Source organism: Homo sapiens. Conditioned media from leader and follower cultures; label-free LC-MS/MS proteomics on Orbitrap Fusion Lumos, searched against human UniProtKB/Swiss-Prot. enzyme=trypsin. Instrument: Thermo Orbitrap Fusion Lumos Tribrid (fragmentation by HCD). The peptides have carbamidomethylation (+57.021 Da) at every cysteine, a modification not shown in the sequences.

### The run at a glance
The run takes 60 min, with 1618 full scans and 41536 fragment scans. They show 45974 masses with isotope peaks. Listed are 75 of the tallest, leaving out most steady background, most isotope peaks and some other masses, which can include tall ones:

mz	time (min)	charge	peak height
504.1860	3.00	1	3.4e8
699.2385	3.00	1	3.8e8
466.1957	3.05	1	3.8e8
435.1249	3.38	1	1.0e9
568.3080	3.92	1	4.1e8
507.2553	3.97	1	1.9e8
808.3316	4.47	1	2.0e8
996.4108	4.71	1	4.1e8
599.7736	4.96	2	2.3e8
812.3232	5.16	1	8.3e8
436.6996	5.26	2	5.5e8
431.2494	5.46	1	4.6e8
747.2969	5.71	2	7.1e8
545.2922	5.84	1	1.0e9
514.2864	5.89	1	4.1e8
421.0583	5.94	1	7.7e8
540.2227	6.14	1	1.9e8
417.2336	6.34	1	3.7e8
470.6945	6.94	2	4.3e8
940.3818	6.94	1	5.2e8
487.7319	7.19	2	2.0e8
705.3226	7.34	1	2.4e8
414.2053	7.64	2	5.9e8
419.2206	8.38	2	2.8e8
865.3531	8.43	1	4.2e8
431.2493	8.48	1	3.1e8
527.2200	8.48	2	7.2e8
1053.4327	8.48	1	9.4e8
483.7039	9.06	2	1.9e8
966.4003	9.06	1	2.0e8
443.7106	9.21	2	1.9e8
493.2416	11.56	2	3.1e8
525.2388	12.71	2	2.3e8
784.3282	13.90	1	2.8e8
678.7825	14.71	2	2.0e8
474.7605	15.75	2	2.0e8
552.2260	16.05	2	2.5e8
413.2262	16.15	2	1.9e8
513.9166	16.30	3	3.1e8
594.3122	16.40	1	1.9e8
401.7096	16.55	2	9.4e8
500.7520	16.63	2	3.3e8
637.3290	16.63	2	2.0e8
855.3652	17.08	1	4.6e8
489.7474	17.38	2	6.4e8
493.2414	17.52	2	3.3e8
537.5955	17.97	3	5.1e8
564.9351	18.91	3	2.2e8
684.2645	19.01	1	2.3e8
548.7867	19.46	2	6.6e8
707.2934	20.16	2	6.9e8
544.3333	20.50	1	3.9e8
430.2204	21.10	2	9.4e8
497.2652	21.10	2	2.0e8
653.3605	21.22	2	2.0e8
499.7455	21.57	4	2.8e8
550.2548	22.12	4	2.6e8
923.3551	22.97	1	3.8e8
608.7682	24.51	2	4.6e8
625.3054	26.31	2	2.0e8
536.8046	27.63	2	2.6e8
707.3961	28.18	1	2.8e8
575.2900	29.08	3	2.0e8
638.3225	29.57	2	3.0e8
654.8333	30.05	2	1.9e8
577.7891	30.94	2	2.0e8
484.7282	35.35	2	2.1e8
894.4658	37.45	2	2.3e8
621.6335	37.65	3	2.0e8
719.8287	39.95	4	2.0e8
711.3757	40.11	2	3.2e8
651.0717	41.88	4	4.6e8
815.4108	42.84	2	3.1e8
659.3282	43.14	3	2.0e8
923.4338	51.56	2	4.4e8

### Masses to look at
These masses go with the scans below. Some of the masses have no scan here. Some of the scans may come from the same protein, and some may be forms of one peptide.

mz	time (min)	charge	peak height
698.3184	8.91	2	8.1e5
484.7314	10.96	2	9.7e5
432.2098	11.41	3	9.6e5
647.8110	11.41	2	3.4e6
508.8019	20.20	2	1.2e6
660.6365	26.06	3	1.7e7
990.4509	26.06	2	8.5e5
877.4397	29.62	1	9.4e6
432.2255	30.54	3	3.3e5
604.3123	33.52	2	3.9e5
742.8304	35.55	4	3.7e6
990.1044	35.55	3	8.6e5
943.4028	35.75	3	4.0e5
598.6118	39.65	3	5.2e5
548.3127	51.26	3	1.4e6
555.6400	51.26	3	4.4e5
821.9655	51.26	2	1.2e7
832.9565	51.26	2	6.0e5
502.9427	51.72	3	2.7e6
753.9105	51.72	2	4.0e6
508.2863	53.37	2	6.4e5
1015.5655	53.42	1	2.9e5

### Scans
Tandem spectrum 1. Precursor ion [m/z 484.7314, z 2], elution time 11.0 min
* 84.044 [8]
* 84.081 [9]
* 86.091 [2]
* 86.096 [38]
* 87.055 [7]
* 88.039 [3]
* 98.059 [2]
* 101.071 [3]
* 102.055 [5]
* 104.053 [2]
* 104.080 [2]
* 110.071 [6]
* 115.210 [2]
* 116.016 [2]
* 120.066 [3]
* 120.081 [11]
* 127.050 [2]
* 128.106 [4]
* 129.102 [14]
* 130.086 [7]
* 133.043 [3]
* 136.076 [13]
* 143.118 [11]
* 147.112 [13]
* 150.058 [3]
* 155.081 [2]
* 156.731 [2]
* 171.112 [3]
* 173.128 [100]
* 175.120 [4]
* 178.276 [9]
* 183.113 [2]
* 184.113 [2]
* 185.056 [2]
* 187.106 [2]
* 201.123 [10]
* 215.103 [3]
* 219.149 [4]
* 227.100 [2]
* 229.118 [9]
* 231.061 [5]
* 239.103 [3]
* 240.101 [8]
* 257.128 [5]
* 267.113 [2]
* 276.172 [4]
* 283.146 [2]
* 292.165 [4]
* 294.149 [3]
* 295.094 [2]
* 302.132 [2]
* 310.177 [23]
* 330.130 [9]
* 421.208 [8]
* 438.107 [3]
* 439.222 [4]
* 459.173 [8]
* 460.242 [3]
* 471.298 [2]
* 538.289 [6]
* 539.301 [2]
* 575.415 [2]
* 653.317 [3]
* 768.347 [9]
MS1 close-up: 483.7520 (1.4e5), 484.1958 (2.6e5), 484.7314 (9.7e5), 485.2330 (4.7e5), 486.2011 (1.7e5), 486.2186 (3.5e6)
Best candidate: SLDDVEYK
Match probability: 99%
Explained peaks:
- E-H2O immonium, 84.044
- K-NH3 immonium, 84.081
- L/I immonium, 86.096
- D immonium, 88.039
- E immonium, 102.055
- y1-H2O, 129.102
- y1-NH3, 130.086
- Y immonium, 136.076
- y1, 147.112
- a2, 173.128
- b2-H2O, 183.113
- int. DV-CO, 187.106
- b2, 201.123
- int. DV, 215.103
- int. LD, 229.118
- int. DD, 231.061
- y2-H2O, 292.165
- y2, 310.177
- int. DDV, 330.130
- y3-H2O, 421.208
- y3, 439.222
- int. DDVE, 459.173
- y4, 538.289
- y5, 653.317
- y6, 768.347

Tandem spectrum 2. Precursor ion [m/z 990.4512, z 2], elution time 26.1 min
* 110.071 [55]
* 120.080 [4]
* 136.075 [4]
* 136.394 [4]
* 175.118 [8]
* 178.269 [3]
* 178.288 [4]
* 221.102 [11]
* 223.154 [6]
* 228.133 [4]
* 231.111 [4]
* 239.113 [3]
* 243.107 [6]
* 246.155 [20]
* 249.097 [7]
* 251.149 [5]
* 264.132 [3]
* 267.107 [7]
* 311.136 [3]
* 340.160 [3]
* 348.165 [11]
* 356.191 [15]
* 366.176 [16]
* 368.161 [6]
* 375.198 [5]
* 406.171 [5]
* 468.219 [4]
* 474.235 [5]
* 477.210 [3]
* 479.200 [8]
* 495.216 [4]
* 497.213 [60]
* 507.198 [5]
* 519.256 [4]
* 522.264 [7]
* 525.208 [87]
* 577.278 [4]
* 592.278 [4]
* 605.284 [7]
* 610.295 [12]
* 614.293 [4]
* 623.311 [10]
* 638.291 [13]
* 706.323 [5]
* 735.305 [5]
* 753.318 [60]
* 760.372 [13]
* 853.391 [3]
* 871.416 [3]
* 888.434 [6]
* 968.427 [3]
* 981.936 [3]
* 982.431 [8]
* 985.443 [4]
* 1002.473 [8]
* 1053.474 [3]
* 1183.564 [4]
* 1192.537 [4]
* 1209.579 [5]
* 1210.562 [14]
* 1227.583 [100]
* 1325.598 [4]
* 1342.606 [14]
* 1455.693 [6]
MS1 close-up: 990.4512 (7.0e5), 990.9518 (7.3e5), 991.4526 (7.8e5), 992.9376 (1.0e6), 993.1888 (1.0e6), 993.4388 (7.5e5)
Best candidate: (-17.03)-QFEHLDPQNQHTFEAR
Match probability: 99%
Explained peaks:
- H immonium, 110.071
- F immonium, 120.080
- y1, 175.118
- int. HT-H2O, 221.102
- int. HL-CO, 223.154
- a2, 231.111
- int. HT, 239.113
- int. QN, 243.107
- y2, 246.155
- int. EH-H2O, 249.097
- int. HL, 251.149
- int. EH, 267.107
- int. PQN, 340.160
- int. HLD, 366.176
- y3, 375.198
- int. PQNQ, 468.219
- int. EHLD, 495.216
- a4, 497.213
- b4-H2O, 507.198
- y4, 522.264
- b4, 525.208
- y10-H2O^2+, 605.284
- a5, 610.295
- y10^2+, 614.293
- y5, 623.311
- b5, 638.291
- int. PQNQHT, 706.323
- b6-H2O, 735.305
- b6, 753.318
- y6, 760.372
- y7, 888.434
- parent-NH3^2+, 981.936
- y8-NH3, 985.443
- y8, 1002.473
- y10-H2O, 1209.579
- y10-NH3, 1210.562
- y10, 1227.583
- y11, 1342.606
- y12, 1455.693

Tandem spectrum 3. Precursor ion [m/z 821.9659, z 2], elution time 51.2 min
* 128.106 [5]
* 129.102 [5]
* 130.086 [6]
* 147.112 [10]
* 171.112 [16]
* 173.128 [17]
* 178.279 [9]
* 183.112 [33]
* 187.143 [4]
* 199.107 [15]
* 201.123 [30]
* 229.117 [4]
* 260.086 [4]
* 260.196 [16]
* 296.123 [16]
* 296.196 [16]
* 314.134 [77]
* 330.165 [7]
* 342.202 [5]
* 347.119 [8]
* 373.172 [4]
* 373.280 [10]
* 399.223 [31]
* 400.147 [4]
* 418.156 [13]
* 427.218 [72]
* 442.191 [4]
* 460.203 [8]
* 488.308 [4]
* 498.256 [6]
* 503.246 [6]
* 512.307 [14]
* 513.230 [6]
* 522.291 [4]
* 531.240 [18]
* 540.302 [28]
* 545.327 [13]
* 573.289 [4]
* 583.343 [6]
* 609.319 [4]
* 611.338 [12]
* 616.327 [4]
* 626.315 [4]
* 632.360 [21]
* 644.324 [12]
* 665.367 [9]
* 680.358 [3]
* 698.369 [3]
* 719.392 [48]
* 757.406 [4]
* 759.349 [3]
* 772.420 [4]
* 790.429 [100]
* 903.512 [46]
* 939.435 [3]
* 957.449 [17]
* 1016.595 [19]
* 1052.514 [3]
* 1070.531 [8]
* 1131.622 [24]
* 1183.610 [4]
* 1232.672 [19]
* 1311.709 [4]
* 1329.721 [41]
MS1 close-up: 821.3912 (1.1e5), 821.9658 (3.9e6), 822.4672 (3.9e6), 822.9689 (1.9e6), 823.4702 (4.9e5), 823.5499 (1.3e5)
Best candidate: VTIPTDLIASSGDIIK
Match probability: 99%
Explained peaks:
- y1-H2O, 129.102
- y1-NH3, 130.086
- y1, 147.112
- int. PT-CO, 171.112
- a2, 173.128
- b2-H2O, 183.112
- int. PT, 199.107
- b2, 201.123
- int. DL, 229.117
- int. SGD, 260.086
- y2, 260.196
- int. PTD-H2O, 296.123
- b3-H2O, 296.196
- int. PTD, 314.134
- int. TDL, 330.165
- int. DLI, 342.202
- int. SSGD, 347.119
- int. SGDI, 373.172
- y3, 373.280
- int. GDII, 399.223
- int. IPTD, 427.218
- y4, 488.308
- b5, 512.307
- int. PTDLI, 540.302
- y5, 545.327
- b6-H2O, 609.319
- int. PTDLIA, 611.338
- y6, 632.360
- y13^2+, 665.367
- y7, 719.392
- y8, 790.429
- y9, 903.512
- y10, 1016.595
- y11, 1131.622
- y12, 1232.672
- y13-H2O, 1311.709
- y13, 1329.721

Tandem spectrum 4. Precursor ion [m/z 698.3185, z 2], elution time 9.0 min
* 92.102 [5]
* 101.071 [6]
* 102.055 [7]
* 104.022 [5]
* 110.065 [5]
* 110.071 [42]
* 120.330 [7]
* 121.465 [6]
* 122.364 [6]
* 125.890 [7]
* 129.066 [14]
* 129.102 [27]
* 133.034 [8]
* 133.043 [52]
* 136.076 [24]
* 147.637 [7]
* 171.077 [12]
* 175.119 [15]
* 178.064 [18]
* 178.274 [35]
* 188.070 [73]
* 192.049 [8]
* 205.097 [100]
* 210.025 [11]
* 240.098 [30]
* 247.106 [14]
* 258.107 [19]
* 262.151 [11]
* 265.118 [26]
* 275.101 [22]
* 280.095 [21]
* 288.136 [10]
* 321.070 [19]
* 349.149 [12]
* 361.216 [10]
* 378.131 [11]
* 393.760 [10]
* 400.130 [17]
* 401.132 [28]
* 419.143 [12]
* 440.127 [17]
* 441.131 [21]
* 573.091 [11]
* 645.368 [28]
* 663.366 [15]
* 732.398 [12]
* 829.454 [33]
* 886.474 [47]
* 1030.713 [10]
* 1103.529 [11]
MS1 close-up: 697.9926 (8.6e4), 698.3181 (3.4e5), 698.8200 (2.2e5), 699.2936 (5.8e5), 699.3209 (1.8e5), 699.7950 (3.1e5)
Best candidate: EYGCGPSGQVVSR
Match probability: 99%
Explained peaks:
- Q immonium, 101.071
- a1, 102.055
- C(cam) immonium, 133.043
- Y immonium, 136.076
- y1, 175.119
- y2, 262.151
- a2, 265.118
- b2-H2O, 275.101
- y3, 361.216
- y6, 645.368
- y7, 732.398
- y8, 829.454
- y9, 886.474
- y11, 1103.529

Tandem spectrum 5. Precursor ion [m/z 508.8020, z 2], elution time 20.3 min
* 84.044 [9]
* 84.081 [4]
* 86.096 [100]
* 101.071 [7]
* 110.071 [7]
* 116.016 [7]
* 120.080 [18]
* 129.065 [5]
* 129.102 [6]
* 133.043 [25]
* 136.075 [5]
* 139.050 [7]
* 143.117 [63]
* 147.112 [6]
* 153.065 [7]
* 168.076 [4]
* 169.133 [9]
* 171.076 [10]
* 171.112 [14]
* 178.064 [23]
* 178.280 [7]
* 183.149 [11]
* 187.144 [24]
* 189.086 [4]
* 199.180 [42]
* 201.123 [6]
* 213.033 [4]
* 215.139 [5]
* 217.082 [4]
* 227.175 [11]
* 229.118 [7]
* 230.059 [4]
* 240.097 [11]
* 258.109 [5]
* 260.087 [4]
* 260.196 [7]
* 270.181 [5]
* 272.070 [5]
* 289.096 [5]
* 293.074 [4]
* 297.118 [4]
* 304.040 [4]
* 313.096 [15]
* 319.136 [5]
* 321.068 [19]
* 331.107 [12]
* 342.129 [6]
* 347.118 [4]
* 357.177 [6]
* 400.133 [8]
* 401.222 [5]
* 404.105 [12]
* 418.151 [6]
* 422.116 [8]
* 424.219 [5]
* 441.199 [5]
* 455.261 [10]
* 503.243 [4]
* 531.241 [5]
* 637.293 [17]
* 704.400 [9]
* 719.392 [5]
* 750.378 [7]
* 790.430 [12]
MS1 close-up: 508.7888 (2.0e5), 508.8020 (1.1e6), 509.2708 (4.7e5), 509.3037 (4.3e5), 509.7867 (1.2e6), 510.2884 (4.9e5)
Best candidate: LIASSGDIIK
Match probability: 45%
Explained peaks:
- K-NH3 immonium, 84.081
- L/I immonium, 86.096
- y1-H2O, 129.102
- y1, 147.112
- a2, 199.180
- b2, 227.175
- int. SGD, 260.087
- y2, 260.196
- int. SSGD, 347.118
- y7, 719.392
- y8, 790.430

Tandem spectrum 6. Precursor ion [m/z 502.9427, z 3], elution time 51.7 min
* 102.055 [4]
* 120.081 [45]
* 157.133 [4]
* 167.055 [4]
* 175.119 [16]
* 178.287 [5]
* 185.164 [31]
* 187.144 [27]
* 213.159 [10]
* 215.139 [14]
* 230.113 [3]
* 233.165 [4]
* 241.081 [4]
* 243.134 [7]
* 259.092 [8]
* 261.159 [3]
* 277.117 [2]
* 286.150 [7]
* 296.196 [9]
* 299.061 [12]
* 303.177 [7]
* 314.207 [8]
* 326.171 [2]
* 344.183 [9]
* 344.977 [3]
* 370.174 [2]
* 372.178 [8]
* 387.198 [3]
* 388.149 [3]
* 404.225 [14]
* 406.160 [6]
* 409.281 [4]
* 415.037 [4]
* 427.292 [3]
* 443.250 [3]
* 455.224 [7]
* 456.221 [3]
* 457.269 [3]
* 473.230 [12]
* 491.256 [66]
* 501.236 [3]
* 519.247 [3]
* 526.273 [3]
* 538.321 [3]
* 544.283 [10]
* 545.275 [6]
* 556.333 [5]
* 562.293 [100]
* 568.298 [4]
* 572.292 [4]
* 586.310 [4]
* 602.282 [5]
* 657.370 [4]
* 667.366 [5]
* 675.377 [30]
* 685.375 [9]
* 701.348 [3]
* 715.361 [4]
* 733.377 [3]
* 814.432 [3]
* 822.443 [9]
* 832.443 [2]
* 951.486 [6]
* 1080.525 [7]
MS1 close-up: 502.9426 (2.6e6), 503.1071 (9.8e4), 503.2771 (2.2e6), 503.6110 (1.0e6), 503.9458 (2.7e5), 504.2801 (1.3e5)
Best candidate: LVTLEEFLASTQR
Match probability: 99%
Explained peaks:
- E immonium, 102.055
- F immonium, 120.081
- y1, 175.119
- a2, 185.164
- int. TL-CO, 187.144
- b2, 213.159
- int. TL, 215.139
- int. TQ, 230.113
- int. FL-CO, 233.165
- int. EE-H2O, 241.081
- int. LE, 243.134
- int. EE, 259.092
- int. FL, 261.159
- int. EF, 277.117
- y2-NH3, 286.150
- b3-H2O, 296.196
- y2, 303.177
- b3, 314.207
- int. TLE-H2O, 326.171
- int. TLE, 344.183
- int. LEE, 372.178
- y3-NH3, 387.198
- int. EEF-H2O, 388.149
- y3, 404.225
- int. EEF, 406.160
- b4-H2O, 409.281
- b4, 427.292
- int. VTLE, 443.250
- y4, 491.256
- int. LEEF, 519.247
- b5-H2O, 538.321
- y5-H2O, 544.283
- b5, 556.333
- y5, 562.293
- y6-H2O, 657.370
- b6-H2O, 667.366
- y6, 675.377
- b6, 685.375
- b7-H2O, 814.432
- y7, 822.443
- b7, 832.443
- y8, 951.486
- y9, 1080.525

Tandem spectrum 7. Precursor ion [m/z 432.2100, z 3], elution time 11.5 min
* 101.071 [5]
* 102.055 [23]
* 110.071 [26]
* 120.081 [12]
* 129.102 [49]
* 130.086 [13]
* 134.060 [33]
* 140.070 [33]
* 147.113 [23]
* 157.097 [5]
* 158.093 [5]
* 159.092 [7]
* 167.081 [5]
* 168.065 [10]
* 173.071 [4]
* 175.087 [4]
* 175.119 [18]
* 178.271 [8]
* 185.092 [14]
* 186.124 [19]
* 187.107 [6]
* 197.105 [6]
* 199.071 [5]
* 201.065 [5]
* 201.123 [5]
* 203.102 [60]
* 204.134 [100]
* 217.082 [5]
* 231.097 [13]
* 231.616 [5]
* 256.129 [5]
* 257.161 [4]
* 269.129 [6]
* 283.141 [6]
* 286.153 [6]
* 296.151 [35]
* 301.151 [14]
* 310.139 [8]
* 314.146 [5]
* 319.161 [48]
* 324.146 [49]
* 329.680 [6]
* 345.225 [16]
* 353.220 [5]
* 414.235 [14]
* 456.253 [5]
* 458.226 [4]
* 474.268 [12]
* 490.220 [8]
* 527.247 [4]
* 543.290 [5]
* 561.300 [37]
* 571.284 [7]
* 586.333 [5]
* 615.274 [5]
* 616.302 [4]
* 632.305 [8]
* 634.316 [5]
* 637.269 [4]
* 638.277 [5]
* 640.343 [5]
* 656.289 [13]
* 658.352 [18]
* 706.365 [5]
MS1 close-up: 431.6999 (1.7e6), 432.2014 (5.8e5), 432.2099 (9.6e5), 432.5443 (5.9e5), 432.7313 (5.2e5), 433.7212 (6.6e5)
Best candidate: HWPSEPSEAVR
Match probability: 99%
Explained peaks:
- E immonium, 102.055
- H immonium, 110.071
- y1-NH3, 158.093
- W immonium, 159.092
- y1, 175.119
- y2-NH3, 257.161
- a2, 296.151
- b5-H2O^2+, 310.139
- b2, 324.146
- y6^2+, 329.680
- y3, 345.225
- y4-H2O, 456.253
- y4, 474.268
- b4-H2O, 490.220
- y5-H2O, 543.290
- y5, 561.300
- b5, 637.269
- y6-H2O, 640.343
- y6, 658.352

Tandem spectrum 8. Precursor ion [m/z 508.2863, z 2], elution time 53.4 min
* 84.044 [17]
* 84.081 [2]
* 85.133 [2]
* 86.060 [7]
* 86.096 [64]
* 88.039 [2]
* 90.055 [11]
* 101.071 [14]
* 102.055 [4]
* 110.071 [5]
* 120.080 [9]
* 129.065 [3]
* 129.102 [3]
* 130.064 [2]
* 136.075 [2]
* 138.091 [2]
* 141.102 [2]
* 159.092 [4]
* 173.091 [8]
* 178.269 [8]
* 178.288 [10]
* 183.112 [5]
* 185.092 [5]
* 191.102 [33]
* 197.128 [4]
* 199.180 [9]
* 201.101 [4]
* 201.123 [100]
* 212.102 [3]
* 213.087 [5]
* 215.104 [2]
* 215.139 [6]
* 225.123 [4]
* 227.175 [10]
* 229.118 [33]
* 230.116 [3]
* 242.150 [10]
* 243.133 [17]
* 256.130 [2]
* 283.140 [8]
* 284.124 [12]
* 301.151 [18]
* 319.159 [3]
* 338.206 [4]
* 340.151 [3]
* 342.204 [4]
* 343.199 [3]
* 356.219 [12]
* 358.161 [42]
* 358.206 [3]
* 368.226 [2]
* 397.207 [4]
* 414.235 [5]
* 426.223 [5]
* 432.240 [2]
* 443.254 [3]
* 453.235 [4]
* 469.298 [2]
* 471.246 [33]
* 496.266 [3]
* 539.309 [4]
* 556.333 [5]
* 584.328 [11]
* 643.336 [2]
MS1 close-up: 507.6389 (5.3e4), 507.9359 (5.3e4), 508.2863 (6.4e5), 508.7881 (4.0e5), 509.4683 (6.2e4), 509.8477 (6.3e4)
Best candidate: DLELLIQTA
Match probability: 99%
Explained peaks:
- E-H2O immonium, 84.044
- L/I immonium, 86.096
- a1, 88.039
- y1, 90.055
- Q immonium, 101.071
- E immonium, 102.055
- y2-H2O, 173.091
- y2, 191.102
- int. LL-CO, 199.180
- a2, 201.123
- int. LE-CO, 215.139
- int. LE-H2O, 225.123
- int. LL, 227.175
- b2, 229.118
- int. IQ, 242.150
- int. LE, 243.133
- y3-H2O, 301.151
- y3, 319.159
- int. LEL-H2O, 338.206
- b3-H2O, 340.151
- int. IQT, 343.199
- int. LEL, 356.219
- b3, 358.161
- y4-H2O, 414.235
- y4, 432.240
- b4-H2O, 453.235
- int. LELL, 469.298
- b4, 471.246
- a5, 556.333
- b5, 584.328

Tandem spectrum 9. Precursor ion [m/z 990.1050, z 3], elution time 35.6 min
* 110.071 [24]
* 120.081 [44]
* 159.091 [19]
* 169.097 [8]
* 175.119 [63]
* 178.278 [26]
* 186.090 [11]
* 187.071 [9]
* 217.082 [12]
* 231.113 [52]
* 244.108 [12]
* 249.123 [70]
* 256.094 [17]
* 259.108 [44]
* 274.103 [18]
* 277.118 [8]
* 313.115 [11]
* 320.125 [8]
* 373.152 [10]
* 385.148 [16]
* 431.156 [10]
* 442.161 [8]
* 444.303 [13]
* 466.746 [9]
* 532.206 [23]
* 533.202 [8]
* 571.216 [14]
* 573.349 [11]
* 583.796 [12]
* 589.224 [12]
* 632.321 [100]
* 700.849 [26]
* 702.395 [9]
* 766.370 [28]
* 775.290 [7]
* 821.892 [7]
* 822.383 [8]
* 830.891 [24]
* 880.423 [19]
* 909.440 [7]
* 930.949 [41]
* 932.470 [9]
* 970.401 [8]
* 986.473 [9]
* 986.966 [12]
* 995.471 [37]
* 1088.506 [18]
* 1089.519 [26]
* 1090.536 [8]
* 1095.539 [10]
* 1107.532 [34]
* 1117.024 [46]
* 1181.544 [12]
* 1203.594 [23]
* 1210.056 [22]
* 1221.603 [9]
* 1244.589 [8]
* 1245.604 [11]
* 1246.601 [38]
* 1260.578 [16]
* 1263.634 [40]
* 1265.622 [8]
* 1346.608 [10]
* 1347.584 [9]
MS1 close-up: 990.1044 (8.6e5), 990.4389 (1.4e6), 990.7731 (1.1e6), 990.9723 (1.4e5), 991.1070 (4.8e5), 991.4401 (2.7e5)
Best candidate: EFGDTGEGWETVEMHPAYTEEELRR
Match probability: 99%
Explained peaks:
- H immonium, 110.071
- F immonium, 120.081
- W immonium, 159.091
- int. PA, 169.097
- y1, 175.119
- int. GE, 187.071
- int. DT, 217.082
- int. GW, 244.108
- a2, 249.123
- int. GDT-H2O, 256.094
- b2-H2O, 259.108
- int. GDT, 274.103
- b2, 277.118
- int. FGD, 320.125
- int. EGW, 373.152
- b4-H2O, 431.156
- y3, 444.303
- y7^2+, 466.746
- b5-H2O, 532.206
- y4, 573.349
- y9^2+, 583.796
- b6-H2O, 589.224
- y10^2+, 632.321
- y11^2+, 700.849
- y5, 702.395
- y12^2+, 766.370
- b8-H2O, 775.290
- y13-H2O^2+, 821.892
- y13-NH3^2+, 822.383
- y13^2+, 830.891
- y14^2+, 880.423
- y15^2+, 930.949
- y7, 932.470
- y16-H2O^2+, 986.473
- y16-NH3^2+, 986.966
- y16^2+, 995.471
- y17^2+, 1088.506
- y8, 1095.539
- y18^2+, 1117.024
- y19^2+, 1181.544
- y20^2+, 1210.056
- y10-NH3, 1246.601
- y21^2+, 1260.578
- y10, 1263.634
- y23^2+, 1346.608

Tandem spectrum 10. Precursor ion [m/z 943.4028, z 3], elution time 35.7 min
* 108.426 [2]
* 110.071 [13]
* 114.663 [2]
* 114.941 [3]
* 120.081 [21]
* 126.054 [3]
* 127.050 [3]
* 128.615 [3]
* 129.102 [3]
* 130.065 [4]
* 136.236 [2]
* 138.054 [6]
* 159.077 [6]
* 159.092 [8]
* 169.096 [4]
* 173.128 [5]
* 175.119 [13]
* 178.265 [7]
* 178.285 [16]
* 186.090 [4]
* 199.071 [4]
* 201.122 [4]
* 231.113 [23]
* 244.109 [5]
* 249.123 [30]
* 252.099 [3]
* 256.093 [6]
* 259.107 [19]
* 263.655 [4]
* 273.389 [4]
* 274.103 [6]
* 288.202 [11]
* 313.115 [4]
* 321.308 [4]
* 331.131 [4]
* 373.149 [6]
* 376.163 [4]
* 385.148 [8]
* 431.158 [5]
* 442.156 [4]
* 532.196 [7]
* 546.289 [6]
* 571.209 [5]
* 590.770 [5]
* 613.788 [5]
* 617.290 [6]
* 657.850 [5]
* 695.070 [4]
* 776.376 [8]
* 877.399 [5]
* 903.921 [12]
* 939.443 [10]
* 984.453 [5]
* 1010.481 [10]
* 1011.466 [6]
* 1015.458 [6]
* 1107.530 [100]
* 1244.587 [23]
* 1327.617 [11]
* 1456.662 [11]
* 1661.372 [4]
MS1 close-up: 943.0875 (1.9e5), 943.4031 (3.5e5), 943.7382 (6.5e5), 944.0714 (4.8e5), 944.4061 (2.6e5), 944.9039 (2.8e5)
Best candidate: EFGDTGEGWETVEM(+15.99)HPAYTEEELR
Match probability: 90%
Explained peaks:
- H immonium, 110.071
- F immonium, 120.081
- int. TG, 159.077
- W immonium, 159.092
- int. PA, 169.096
- int. TV-CO, 173.128
- y1, 175.119
- int. TV, 201.122
- int. GW, 244.109
- a2, 249.123
- int. GDT-H2O, 256.093
- b2-H2O, 259.107
- int. GDT, 274.103
- y2, 288.202
- int. EGW, 373.149
- b4-H2O, 431.158
- b5-H2O, 532.196
- y4, 546.289
- y10-H2O^2+, 613.788
- y6, 776.376
- y7, 939.443
- y8, 1010.481
- y9, 1107.530
- y10, 1244.587
- y11-CH4SO, 1327.617
- y12-CH4SO, 1456.662

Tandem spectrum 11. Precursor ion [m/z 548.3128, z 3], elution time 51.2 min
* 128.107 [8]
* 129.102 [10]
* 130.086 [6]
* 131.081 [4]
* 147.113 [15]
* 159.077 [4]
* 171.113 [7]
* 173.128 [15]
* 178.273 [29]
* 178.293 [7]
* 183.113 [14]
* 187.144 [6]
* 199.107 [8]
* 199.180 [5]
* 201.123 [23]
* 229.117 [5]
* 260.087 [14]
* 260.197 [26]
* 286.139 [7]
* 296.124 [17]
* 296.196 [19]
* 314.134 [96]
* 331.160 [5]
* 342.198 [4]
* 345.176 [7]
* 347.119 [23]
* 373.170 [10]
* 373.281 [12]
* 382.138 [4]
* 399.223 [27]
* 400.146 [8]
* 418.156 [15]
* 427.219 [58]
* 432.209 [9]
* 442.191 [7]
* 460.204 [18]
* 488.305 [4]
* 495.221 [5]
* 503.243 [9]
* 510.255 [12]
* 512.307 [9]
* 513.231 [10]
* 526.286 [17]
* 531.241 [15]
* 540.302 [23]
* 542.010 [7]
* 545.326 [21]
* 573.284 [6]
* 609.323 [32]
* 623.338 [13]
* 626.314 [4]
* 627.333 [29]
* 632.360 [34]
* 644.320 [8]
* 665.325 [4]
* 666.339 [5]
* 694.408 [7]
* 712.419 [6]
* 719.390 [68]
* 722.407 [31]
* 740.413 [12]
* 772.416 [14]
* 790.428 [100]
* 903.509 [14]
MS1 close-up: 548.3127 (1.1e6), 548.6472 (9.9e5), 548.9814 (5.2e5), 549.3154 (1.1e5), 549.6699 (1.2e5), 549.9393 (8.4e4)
The same neutral mass as scan 3, at another charge and at about the same time. The peaks in common include that scan's y2, y3, y4, y5, y6, y7, y8 and y9.
Best candidate: VTIPTDLIASSGDIIK
Match probability: 99%
Explained peaks:
- y1-H2O, 129.102
- y1-NH3, 130.086
- int. AS-CO, 131.081
- y1, 147.113
- int. AS, 159.077
- int. PT-CO, 171.113
- a2, 173.128
- b2-H2O, 183.113
- y3^2+, 187.144
- int. PT, 199.107
- b2, 201.123
- int. DL, 229.117
- int. SGD, 260.087
- y2, 260.197
- int. GDI, 286.139
- int. PTD-H2O, 296.124
- b3-H2O, 296.196
- int. PTD, 314.134
- int. SSGD, 347.119
- int. SGDI, 373.170
- y3, 373.281
- int. GDII, 399.223
- int. IPTD, 427.219
- y4, 488.305
- b5, 512.307
- int. PTDLI, 540.302
- y5, 545.326
- b6-H2O, 609.323
- b6, 627.333
- y6, 632.360
- a7, 712.419
- y7, 719.390
- b7-H2O, 722.407
- b7, 740.413
- y8-H2O, 772.416
- y8, 790.428
- y9, 903.509

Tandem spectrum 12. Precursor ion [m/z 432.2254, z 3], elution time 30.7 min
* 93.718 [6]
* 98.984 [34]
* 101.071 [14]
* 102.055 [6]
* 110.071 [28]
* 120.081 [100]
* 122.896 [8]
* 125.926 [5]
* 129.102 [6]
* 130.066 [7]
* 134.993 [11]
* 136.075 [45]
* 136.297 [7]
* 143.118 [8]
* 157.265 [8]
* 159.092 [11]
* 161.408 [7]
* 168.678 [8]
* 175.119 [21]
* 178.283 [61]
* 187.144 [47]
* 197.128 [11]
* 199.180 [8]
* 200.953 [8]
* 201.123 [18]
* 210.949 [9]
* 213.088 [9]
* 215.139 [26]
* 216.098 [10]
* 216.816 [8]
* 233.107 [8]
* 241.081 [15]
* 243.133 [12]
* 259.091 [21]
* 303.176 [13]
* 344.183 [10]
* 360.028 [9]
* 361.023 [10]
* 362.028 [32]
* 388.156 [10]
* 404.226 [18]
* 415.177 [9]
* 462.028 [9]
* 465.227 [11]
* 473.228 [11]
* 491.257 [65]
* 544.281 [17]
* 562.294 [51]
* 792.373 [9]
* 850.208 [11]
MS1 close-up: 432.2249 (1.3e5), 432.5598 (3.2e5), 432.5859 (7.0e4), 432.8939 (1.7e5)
Against scan 6, the neutral mass is about 212.15 Da lighter. The peaks in common include scan 6's y1, y2, y3, y4 and y5. Shifted by that mass: scan 6's b4 to 215.139 (b2 here), b5 to 344.183 (b3 here), b6 to 473.228 (b4 here).
Best candidate: TLEEFLASTQR
Match probability: 99%
Explained peaks:
- Q immonium, 101.071
- E immonium, 102.055
- F immonium, 120.081
- y1, 175.119
- a2, 187.144
- b2-H2O, 197.128
- b2, 215.139
- int. EE-H2O, 241.081
- int. LE, 243.133
- int. EE, 259.091
- y2, 303.176
- b3, 344.183
- y3, 404.226
- b4, 473.228
- y4, 491.257
- y5-H2O, 544.281
- y5, 562.294

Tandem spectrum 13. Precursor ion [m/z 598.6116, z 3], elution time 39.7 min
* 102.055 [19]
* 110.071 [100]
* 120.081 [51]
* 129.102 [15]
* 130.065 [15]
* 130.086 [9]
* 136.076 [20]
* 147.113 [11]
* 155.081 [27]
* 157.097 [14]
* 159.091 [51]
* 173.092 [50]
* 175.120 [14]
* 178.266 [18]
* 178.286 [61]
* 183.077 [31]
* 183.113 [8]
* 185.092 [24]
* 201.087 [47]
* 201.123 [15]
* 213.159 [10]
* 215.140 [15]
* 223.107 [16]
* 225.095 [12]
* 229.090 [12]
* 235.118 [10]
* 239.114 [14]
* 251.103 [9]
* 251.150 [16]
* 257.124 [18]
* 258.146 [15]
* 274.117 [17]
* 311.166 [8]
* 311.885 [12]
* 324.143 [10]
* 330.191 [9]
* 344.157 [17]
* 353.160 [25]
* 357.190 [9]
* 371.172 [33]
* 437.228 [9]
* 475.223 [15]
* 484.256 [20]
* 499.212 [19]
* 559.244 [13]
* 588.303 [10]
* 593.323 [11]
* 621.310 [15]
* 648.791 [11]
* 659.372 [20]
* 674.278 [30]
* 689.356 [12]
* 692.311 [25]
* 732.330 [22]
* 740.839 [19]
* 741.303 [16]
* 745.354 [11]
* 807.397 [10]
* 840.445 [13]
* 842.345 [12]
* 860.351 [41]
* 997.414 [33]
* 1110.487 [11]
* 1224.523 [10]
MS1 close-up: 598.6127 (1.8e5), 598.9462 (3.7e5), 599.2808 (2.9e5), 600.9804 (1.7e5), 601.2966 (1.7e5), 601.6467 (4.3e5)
Best candidate: EALPSWLHWDSQSHT
Match probability: 99%
Explained peaks:
- a1, 102.055
- H immonium, 110.071
- int. PS-CO, 157.097
- W immonium, 159.091
- a2, 173.092
- b2-H2O, 183.077
- int. PS, 185.092
- b2, 201.087
- y2-H2O, 239.114
- int. LH, 251.150
- y2, 257.124
- int. SW, 274.117
- int. HW, 324.143
- y3, 344.157
- int. QSH, 353.160
- int. PSW, 371.172
- int. WLH, 437.228
- int. LPSW, 484.256
- y8^2+, 499.212
- y5, 559.244
- int. PSWLH, 621.310
- y10^2+, 648.791
- y6, 674.278
- y11^2+, 692.311
- y12-NH3^2+, 732.330
- y12^2+, 740.839
- int. PSWLHW, 807.397
- y7-H2O, 842.345
- y7, 860.351
- y8, 997.414
- y9, 1110.487

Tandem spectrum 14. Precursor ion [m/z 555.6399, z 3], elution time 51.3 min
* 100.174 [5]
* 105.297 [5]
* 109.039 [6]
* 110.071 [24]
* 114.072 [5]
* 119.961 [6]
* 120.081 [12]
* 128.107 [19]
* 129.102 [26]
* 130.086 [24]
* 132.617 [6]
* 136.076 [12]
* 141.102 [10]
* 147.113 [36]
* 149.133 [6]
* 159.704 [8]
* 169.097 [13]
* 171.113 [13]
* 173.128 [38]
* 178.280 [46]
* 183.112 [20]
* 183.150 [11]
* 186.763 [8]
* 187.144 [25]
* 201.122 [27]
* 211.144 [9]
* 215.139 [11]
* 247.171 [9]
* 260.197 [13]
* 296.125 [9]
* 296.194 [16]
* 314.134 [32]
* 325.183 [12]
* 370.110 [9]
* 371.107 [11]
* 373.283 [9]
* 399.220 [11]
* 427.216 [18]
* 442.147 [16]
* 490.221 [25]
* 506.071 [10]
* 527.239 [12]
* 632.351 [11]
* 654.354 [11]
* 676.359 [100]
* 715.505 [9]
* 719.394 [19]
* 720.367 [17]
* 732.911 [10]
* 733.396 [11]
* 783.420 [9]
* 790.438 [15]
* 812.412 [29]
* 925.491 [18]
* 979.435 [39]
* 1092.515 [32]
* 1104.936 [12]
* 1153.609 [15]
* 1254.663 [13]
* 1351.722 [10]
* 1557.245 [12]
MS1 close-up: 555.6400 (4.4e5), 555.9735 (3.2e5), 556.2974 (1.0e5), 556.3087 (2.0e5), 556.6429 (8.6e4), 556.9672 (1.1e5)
Compared with scan 3, this peptide measures about 21.98 Da heavier. Shared peaks include that scan's b2, y1, y2 and y3. Moved by the same mass: scan 3's y6 to 654.354, y8 to 812.412, y9 to 925.491, y11 to 1153.609, y12 to 1254.663.
Best candidate: VTIPTDLIASSGDIIK + a sodium ion in place of a proton (+21.982 Da) (site open)
Match probability: 90%
Explained peaks:
- y1-H2O, 129.102
- y1-NH3, 130.086
- y1, 147.113
- a2, 173.128
- b2-H2O, 183.112
- int. IP-CO, 183.150
- y3^2+, 187.144
- b2, 201.122
- int. IP, 211.144
- int. TI, 215.139
- y2, 260.197
- int. PTD-H2O, 296.125
- b3-H2O, 296.194
- int. PTD, 314.134
- y3, 373.283
- int. IPTD, 427.216
- y6, 654.354
- y13^2+, 676.359
- y14^2+, 732.911
- y15^2+, 783.420
- y8, 812.412
- y9, 925.491
- y11, 1153.609
- y12, 1254.663
- y13, 1351.722

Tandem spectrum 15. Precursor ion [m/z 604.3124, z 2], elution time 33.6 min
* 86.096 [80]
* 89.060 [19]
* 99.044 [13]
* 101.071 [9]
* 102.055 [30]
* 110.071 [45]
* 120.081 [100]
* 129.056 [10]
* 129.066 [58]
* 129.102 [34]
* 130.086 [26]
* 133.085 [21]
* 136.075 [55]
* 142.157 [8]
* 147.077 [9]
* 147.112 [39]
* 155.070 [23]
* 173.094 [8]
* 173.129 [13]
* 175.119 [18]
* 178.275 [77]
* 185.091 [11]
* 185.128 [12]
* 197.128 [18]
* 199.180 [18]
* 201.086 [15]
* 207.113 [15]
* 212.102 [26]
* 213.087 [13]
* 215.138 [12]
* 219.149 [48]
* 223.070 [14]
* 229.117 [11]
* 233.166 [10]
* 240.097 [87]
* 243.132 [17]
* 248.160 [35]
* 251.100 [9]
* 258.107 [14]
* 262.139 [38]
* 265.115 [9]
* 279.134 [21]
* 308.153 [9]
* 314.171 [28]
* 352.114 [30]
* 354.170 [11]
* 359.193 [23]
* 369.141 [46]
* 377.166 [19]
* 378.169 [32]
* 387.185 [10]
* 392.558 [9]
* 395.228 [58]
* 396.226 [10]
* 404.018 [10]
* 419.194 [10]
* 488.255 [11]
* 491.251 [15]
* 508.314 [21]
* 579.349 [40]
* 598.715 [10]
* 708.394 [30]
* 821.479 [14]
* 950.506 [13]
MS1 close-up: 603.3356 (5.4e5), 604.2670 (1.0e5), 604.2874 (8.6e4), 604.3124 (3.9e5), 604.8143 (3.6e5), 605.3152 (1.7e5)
Best candidate: EQELEALFTK
Match probability: 99%
Explained peaks:
- L/I immonium, 86.096
- Q immonium, 101.071
- a1, 102.055
- F immonium, 120.081
- y1-H2O, 129.102
- y1-NH3, 130.086
- y1, 147.112
- b2-H2O, 240.097
- y2, 248.160
- b2, 258.107
- int. LEA, 314.171
- b3-H2O, 369.141
- y3, 395.228
- y4, 508.314
- y5, 579.349
- y6, 708.394
- y7, 821.479
- y8, 950.506

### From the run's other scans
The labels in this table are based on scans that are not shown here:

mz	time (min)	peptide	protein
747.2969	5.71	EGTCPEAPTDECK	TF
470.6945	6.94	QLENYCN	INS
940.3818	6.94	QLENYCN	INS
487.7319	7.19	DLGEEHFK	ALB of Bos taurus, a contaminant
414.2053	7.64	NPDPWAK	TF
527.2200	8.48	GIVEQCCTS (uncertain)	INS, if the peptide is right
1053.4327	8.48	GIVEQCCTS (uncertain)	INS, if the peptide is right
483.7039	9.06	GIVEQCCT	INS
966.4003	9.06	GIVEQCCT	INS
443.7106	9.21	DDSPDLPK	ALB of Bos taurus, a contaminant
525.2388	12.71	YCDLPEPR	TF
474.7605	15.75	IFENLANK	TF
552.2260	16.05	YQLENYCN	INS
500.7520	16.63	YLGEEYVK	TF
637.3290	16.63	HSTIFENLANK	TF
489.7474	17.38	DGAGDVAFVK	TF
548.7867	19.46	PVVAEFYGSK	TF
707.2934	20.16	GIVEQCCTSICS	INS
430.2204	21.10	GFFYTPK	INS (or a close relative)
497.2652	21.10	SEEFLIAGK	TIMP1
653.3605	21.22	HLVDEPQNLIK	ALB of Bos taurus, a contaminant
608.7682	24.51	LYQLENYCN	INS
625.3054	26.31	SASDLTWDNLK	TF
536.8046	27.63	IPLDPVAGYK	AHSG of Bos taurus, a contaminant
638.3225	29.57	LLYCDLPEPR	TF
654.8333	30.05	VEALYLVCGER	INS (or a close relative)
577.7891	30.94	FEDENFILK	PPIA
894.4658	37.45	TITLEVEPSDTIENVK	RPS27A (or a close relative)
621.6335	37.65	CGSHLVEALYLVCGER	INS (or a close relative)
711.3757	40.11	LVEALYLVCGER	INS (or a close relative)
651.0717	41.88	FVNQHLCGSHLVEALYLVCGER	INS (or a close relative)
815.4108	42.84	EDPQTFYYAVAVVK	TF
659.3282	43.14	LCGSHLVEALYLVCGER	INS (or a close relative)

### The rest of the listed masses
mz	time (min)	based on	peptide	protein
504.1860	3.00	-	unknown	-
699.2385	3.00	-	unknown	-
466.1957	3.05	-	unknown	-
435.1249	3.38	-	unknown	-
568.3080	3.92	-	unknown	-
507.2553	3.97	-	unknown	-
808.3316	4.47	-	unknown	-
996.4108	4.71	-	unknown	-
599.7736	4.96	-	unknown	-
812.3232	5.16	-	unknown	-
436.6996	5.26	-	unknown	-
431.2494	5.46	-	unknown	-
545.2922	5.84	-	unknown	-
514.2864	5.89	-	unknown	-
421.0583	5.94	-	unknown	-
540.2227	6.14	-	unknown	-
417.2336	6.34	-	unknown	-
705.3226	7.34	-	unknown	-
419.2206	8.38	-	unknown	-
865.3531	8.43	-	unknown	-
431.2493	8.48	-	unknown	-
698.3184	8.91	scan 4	EYGCGPSGQVVSR	TSPYL5
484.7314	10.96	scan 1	SLDDVEYK	LAMA2
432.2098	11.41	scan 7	HWPSEPSEAVR	DAG1
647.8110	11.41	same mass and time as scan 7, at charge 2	HWPSEPSEAVR	DAG1
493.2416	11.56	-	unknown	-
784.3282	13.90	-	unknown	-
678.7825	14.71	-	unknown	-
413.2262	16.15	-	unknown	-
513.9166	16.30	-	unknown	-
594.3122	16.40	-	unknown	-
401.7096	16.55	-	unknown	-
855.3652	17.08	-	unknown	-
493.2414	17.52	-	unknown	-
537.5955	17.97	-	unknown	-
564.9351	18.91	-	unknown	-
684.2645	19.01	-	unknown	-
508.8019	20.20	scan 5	LIASSGDIIK (only a guess)	DAG1, if the peptide is right
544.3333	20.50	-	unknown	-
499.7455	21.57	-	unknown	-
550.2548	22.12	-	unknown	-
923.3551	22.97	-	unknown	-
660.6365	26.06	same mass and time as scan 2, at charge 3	(-17.03)-QFEHLDPQNQHTFEAR	NUCB1
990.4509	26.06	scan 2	(-17.03)-QFEHLDPQNQHTFEAR	NUCB1
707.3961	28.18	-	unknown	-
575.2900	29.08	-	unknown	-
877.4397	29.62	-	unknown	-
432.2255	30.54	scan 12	TLEEFLASTQR	NUCB1
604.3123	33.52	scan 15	EQELEALFTK	NUCB1 (or a close relative)
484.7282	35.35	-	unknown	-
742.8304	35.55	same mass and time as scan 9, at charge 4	EFGDTGEGWETVEMHPAYTEEELRR	NUCB1
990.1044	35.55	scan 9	EFGDTGEGWETVEMHPAYTEEELRR	NUCB1
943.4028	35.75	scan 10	EFGDTGEGWETVEM(+15.99)HPAYTEEELR	NUCB1
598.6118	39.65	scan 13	EALPSWLHWDSQSHT	DAG1
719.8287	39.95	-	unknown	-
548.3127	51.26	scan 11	VTIPTDLIASSGDIIK	DAG1
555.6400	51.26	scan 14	VTIPTDLIASSGDIIK with a sodium ion in place of a proton (+21.982 Da); the site is not settled	DAG1
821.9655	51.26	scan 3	VTIPTDLIASSGDIIK	DAG1
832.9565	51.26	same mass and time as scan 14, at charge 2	VTIPTDLIASSGDIIK, carrying a sodium ion in place of a proton (+21.982 Da) at an undetermined site	DAG1
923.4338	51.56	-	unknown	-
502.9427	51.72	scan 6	LVTLEEFLASTQR	NUCB1
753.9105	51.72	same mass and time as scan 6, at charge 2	LVTLEEFLASTQR	NUCB1
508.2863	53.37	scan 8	DLELLIQTA	NUCB1
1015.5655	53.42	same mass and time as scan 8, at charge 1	DLELLIQTA	NUCB1

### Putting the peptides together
- Scans 2, 6, 8, 9, 10, 12 and 15: 7 peptides of Nucleobindin-1 (NUCB1, Q02818). These scans cover residues 137-161, 262-271, 311-323 and 325-349 of its 461 residues. 1 of the peptides could also come from a close relative.
- Scans 3, 7, 11, 13 and 14: 3 peptides of Dystroglycan 1 (DAG1, Q14118). These scans cover residues 30-40, 80-95 and 102-116 of its 895 residues. Scan 5 may belong here too.